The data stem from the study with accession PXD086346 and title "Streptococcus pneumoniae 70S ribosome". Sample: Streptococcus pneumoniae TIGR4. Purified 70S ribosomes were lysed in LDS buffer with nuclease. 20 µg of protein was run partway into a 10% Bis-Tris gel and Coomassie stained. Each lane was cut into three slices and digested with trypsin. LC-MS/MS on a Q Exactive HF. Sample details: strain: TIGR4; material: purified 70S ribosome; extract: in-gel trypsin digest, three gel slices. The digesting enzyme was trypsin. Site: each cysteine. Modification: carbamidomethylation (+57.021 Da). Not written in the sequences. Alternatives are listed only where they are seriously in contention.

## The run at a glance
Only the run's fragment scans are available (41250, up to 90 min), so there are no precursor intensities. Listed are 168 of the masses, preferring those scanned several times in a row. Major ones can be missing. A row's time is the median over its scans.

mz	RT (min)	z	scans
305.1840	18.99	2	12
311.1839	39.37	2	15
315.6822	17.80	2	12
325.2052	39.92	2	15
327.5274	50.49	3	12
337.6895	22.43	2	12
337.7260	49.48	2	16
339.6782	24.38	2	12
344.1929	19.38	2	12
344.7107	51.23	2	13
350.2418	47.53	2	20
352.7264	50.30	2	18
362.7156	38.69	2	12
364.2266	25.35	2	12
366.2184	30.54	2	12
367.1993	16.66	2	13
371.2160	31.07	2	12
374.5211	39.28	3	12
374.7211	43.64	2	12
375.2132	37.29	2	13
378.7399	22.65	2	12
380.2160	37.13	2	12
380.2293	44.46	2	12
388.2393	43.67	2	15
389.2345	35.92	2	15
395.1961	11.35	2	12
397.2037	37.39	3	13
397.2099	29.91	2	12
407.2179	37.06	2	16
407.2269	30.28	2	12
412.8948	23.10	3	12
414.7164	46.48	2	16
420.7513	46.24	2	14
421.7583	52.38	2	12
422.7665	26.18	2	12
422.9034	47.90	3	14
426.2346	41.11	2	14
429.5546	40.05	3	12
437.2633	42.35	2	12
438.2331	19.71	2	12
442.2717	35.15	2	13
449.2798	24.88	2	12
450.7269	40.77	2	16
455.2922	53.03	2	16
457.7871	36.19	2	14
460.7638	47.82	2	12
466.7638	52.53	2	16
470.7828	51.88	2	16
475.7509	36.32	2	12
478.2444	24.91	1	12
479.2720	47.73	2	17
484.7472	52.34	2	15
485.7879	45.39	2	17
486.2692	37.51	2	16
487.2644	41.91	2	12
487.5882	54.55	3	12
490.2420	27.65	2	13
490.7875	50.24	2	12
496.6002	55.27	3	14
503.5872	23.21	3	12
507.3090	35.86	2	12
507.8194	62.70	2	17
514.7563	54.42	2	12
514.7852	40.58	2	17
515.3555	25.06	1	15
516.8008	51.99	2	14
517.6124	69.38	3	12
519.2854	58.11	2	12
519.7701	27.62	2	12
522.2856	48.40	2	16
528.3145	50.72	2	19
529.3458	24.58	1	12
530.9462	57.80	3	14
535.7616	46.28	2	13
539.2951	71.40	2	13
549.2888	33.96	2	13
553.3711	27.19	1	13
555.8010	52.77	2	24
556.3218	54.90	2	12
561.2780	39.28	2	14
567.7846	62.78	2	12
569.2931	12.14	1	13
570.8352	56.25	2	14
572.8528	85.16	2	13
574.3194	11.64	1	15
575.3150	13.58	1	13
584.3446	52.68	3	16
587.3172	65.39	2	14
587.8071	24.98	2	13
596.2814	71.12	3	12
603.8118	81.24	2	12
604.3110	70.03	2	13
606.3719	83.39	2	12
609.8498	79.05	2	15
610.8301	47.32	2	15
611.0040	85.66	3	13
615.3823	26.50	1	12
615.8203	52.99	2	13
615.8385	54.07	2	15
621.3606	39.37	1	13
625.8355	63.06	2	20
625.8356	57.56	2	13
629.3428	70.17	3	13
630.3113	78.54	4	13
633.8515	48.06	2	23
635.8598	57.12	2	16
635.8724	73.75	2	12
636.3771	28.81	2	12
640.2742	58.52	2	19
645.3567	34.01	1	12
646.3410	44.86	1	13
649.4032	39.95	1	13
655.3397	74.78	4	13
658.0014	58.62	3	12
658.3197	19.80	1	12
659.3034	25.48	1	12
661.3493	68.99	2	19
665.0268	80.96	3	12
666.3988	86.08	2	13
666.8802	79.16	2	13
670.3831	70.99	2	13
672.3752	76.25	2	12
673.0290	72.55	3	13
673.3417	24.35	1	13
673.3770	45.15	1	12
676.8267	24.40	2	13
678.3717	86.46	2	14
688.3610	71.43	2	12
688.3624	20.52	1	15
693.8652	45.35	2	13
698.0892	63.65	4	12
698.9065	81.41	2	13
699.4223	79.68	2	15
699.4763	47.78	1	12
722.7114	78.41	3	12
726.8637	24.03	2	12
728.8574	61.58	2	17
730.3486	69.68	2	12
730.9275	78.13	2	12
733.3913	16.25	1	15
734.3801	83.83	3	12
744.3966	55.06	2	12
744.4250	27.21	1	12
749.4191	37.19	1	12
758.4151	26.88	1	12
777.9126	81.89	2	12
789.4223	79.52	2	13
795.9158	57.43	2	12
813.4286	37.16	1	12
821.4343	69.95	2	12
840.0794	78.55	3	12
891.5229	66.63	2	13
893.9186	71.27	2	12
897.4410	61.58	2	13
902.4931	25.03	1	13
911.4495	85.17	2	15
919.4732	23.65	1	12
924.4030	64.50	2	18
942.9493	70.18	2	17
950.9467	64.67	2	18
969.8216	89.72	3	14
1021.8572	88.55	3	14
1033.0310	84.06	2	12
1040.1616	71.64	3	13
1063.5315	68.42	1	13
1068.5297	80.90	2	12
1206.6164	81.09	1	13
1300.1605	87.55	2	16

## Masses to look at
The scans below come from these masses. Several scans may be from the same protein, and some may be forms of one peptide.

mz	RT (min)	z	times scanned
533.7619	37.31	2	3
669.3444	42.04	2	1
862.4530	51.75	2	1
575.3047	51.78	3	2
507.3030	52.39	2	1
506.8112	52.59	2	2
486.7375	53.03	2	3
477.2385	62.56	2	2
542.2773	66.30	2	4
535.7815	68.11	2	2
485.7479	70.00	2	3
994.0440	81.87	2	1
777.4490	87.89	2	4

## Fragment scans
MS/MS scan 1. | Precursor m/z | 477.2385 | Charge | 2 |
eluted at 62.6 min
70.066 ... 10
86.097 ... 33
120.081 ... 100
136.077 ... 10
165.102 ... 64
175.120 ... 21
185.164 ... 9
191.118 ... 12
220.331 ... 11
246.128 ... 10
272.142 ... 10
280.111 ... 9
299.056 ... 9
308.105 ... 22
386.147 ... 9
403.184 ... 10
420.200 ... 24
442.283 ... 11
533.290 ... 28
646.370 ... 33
Likeliest peptide: FCLLMNR
Chance of being right: 99%
Ion assignments:
86.097	imm L/I
120.081	imm F
175.120	y1
280.111	a2
308.105	b2
403.184	b3-H2O
420.200	y3
533.290	y4
646.370	y5

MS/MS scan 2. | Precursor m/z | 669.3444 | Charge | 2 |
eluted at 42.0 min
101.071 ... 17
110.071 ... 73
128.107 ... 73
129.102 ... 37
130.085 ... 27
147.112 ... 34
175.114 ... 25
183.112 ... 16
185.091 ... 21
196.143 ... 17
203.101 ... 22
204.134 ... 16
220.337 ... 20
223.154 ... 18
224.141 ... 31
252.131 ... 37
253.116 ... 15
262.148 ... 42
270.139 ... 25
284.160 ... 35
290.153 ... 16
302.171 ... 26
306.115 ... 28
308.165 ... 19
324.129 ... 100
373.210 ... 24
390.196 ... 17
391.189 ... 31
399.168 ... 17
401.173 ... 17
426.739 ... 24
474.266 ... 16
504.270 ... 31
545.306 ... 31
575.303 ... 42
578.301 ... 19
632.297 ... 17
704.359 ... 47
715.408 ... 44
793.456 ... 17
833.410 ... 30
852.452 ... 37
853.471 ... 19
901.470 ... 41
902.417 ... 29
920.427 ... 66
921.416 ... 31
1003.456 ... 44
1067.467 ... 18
Likeliest peptide: GEHIGLVGANGEGK
Chance of being right: 90%
Ion assignments:
110.071	imm H
129.102	y1-H2O
130.085	y1-NH3
147.112	y1
204.134	y2
306.115	b3-H2O
324.129	b3
390.196	y4
632.297	y7
901.470	y10
Likely also present: TTVALHAVAQAQK, charge 2, m/z 669.38; its peaks: b2 203.101, b3 302.171, b4 373.210, y4 474.266, y7 715.408, b8 793.456

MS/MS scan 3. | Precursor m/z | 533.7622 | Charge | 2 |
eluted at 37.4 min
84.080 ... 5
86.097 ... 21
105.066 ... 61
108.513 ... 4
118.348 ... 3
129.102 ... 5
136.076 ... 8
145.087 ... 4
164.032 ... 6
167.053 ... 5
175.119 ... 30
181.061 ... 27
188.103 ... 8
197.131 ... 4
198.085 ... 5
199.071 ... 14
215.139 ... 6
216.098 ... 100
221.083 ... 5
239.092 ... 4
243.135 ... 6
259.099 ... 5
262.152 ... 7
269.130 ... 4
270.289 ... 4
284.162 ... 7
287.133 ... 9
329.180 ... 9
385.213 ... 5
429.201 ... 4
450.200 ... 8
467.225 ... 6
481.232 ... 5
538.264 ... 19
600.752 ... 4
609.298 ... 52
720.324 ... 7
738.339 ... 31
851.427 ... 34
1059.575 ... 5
Likeliest peptide: SQLEAAYER
Chance of being right: 99%
Ion assignments:
86.097	imm L/I
136.076	imm Y
175.119	y1
188.103	a2
198.085	b2-H2O
199.071	b2-NH3
215.139	int LE-CO
216.098	b2
243.135	int LE
287.133	y2-NH3
329.180	b3
450.200	y3-NH3
467.225	y3
538.264	y4
609.298	y5
720.324	y6-H2O
738.339	y6
851.427	y7

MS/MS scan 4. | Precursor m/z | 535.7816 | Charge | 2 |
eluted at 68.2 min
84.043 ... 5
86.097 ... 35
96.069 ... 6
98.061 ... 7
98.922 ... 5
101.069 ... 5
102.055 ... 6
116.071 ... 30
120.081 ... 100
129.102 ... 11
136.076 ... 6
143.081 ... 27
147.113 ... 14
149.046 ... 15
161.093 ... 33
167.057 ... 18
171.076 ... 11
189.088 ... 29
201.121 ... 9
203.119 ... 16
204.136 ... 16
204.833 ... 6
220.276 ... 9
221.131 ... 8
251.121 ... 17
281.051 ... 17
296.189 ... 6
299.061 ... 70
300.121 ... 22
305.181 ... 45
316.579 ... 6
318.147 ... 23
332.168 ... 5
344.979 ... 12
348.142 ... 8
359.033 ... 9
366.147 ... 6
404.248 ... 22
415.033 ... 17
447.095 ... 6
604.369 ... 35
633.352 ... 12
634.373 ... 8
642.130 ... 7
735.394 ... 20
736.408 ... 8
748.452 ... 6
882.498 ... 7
Likeliest peptide: STFMSIVTGK
Chance of being right: 99%
Ion assignments:
86.097	imm L/I
120.081	imm F
129.102	y1-H2O
147.113	y1
161.093	a2
171.076	b2-H2O
189.088	b2
204.136	y2
305.181	y3
318.147	b3-H2O
332.168	int MSI
348.142	int FMS-H2O
366.147	int FMS
404.248	y4
604.369	y6
735.394	y7

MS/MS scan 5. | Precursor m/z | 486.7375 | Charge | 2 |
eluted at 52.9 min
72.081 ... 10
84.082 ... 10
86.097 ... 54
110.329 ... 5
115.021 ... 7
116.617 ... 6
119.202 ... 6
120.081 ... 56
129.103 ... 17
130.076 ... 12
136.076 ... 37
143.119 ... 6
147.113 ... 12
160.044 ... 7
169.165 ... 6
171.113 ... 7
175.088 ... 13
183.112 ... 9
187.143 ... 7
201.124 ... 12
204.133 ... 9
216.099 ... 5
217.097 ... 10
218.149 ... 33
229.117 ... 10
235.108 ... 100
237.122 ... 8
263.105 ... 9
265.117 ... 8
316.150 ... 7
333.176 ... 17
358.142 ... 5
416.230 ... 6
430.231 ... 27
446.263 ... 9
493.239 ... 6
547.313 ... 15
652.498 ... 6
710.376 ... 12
Likeliest peptide: DFYTLDAK
Chance of being right: 99%
Ion assignments:
84.082	imm K-NH3
86.097	imm L/I
120.081	imm F
129.103	y1-H2O
136.076	imm Y
147.113	y1
201.124	y2-NH3
218.149	y2
229.117	int LD
235.108	a2
263.105	b2
316.150	y3-NH3
333.176	y3
446.263	y4
547.313	y5
710.376	y6

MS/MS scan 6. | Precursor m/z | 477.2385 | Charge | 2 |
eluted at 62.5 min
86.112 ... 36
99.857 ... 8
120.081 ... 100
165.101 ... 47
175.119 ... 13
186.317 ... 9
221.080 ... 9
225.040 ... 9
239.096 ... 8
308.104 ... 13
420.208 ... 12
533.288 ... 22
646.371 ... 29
Same precursor as scan 1 and at about the same time. Shared peaks include that scan's b2, y1, y3, y4 and y5.
Likeliest peptide: FCLLMNR
Chance of being right: 99%
Ion assignments:
120.081	imm F
175.119	y1
308.104	b2
420.208	y3
533.288	y4
646.371	y5

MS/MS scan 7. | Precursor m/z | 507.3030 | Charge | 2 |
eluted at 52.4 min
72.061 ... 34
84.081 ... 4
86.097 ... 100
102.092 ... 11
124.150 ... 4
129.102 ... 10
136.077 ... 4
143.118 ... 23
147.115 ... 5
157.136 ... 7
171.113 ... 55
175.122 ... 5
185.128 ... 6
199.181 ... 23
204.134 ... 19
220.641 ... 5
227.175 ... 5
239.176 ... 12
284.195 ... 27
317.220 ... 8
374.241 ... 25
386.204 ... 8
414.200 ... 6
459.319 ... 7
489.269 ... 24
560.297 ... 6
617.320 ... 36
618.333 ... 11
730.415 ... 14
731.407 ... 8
Likeliest peptide: VAIIGAN(deam)GIGK
Chance of being right: 99%
Ion assignments:
84.081	imm K-NH3
86.097	imm L/I
129.102	y1-H2O
143.118	a2
147.115	y1
157.136	int AI-CO
171.113	b2
185.128	int AI
199.181	int II-CO
204.134	y2
227.175	int II
284.195	b3
317.220	y3
374.241	y4
489.269	y5
560.297	y6
617.320	y7
730.415	y8

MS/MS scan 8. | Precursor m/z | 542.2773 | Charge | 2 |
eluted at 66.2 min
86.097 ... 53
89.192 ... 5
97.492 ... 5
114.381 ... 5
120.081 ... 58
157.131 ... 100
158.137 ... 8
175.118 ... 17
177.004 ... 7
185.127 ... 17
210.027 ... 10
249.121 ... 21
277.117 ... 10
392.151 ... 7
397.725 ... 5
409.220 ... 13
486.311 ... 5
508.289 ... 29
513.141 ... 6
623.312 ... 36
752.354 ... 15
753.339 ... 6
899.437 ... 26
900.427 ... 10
Likeliest peptide: AIFEDVSFR
Chance of being right: 99%
Ion assignments:
86.097	imm L/I
120.081	imm F
157.131	a2
158.137	a2 iso1
175.118	y1
185.127	b2
249.121	int FE-CO
277.117	int FE
409.220	y3
508.289	y4
623.312	y5
752.354	y6
899.437	y7

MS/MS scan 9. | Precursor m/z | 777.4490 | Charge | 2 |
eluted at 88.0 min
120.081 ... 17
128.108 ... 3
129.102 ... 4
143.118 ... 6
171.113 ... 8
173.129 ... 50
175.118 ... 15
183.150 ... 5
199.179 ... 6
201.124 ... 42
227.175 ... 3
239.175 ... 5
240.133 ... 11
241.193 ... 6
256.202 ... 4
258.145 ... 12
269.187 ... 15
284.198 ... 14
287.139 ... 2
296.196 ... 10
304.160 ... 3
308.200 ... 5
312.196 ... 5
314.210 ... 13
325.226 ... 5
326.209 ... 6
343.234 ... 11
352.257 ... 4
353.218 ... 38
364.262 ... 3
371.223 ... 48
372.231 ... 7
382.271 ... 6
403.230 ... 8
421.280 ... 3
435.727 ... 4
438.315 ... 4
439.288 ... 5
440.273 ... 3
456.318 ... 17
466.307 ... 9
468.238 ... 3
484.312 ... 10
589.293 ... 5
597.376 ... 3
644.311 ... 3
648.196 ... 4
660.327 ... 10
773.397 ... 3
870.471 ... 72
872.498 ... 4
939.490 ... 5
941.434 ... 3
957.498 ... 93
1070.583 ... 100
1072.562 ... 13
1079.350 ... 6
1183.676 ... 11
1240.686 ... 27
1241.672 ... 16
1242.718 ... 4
Likeliest peptide: SLLGIISPIAGEVER
Chance of being right: 99%
Ion assignments:
143.118	int LG-CO
171.113	int LG
173.129	a2
175.118	y1
199.179	int LL-CO
201.124	b2
227.175	int LL
284.198	int LLG
287.139	y2-NH3
296.196	b3-H2O
304.160	y2
314.210	b3
343.234	a4
353.218	b4-H2O
371.223	b4
403.230	y3
456.318	a5
466.307	b5-H2O
484.312	b5
589.293	y5
660.327	y6
870.471	y8
939.490	y9-H2O
957.498	y9
1070.583	y10
1183.676	y11
1240.686	y12

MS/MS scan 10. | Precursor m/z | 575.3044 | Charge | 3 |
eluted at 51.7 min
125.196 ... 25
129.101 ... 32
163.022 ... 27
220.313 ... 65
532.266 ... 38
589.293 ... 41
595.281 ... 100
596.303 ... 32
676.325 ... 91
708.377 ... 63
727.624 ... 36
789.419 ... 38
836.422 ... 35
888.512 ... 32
Likeliest peptide: HIESQIQVLSGGEQAK
Chance of being right: 90%
Ion assignments:
129.101	y1-H2O
532.266	y5
589.293	y6
595.281	b5
676.325	y7
708.377	b6
789.419	y8
836.422	b7

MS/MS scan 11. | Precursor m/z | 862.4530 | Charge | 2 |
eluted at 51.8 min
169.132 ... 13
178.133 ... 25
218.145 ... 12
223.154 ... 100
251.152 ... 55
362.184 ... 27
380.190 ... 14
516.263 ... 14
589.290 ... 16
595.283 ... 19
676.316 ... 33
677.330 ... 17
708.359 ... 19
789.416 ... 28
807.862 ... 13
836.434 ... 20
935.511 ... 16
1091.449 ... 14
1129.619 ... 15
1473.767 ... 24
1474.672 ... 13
Same neutral mass as scan 10, at another charge and at about the same time. Shared peaks include that scan's b5, b7, y6, y7 and y8.
Likeliest peptide: HIESQIQVLSGGEQAK
Chance of being right: 99%
Ion assignments:
223.154	a2
251.152	b2
362.184	b3-H2O
380.190	b3
589.290	y6
595.283	b5
676.316	y7
708.359	b6
789.416	y8
836.434	b7
935.511	b8
1129.619	y11
1473.767	y14

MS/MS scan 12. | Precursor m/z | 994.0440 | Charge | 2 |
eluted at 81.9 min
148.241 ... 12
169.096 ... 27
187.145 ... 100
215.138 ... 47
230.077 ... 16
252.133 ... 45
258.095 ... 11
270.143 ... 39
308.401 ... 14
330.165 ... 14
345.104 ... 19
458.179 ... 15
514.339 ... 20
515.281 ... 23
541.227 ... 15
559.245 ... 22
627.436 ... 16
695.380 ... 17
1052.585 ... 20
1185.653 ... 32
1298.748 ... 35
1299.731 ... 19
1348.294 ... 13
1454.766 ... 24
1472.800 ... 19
Likeliest peptide: unassigned

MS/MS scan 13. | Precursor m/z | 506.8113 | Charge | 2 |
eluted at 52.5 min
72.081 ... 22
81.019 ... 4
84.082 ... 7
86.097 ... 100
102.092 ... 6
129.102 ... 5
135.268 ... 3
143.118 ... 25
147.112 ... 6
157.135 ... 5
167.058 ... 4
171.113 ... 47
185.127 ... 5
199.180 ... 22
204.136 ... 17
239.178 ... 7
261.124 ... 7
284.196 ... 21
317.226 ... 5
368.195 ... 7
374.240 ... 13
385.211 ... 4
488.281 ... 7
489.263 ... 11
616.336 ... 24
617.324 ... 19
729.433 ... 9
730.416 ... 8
Against scan 7, this peptide measures about 0.98 Da lighter. The peaks in common include that scan's b2, b3, y1, y2 and y4. Shifted by that mass: that scan's y5 to 488.281, y7 to 616.336, y8 to 729.433.
Likeliest peptide: VAIIGANGIGK
Chance of being right: 99%
Ion assignments:
72.081	imm V
84.082	imm K-NH3
86.097	imm L/I
129.102	y1-H2O
143.118	a2
147.112	y1
157.135	int AI-CO
171.113	b2
185.127	int AI
204.136	y2
284.196	b3
374.240	y4
488.281	y5
616.336	y7
729.433	y8

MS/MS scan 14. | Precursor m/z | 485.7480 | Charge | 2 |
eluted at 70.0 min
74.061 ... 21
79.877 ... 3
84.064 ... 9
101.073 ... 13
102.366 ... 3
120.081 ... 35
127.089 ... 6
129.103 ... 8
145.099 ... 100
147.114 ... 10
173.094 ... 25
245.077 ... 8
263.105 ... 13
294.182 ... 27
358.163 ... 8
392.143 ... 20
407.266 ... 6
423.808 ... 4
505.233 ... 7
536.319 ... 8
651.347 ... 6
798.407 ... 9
Likeliest peptide: TAFDELFK
Chance of being right: 99%
Ion assignments:
74.061	a1
120.081	imm F
129.103	y1-H2O
145.099	a2
147.114	y1
173.094	b2
245.077	int DE
263.105	int FD
294.182	y2
358.163	int DEL
407.266	y3
505.233	int FDEL
536.319	y4
651.347	y5
798.407	y6

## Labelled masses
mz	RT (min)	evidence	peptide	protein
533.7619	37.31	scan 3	SQLEAAYER	ABC transporter, ATP-binding protein (A0A0H2UPF2)
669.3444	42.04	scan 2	GEHIGLVGANGEGK	ABC transporter, ATP-binding protein (A0A0H2UPF2)
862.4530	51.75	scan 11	HIESQIQVLSGGEQAK	ABC transporter, ATP-binding protein (A0A0H2UPF2)
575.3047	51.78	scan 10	HIESQIQVLSGGEQAK	ABC transporter, ATP-binding protein (A0A0H2UPF2)
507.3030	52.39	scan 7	VAIIGAN(deam)GIGK	ABC transporter, ATP-binding protein (A0A0H2UPF2)
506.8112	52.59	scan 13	VAIIGANGIGK	ABC transporter, ATP-binding protein (A0A0H2UPF2)
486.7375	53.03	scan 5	DFYTLDAK	ABC transporter, ATP-binding protein (A0A0H2UPF2)
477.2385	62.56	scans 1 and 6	FCLLMNR	ABC transporter, ATP-binding protein (A0A0H2UPF2)
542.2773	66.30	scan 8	AIFEDVSFR	ABC transporter, ATP-binding protein (A0A0H2UPF2)
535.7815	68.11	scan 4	STFMSIVTGK	ABC transporter, ATP-binding protein (A0A0H2UPF2)
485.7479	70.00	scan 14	TAFDELFK	ABC transporter, ATP-binding protein (A0A0H2UPF2)
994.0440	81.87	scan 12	unknown	-
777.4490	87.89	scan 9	SLLGIISPIAGEVER	ABC transporter, ATP-binding protein (A0A0H2UPF2)

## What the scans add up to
- Scans 1, 2, 3, 4, 5, 6, 7, 8, 9, 10, 11, 13 and 14: 10 peptides of ABC transporter, ATP-binding protein (SP_0770, A0A0H2UPF2). These scans cover residues 17-25, 29-52, 89-96, 133-140, 255-263, 352-362, 368-382, 432-447 and 450-456 of its 513 residues.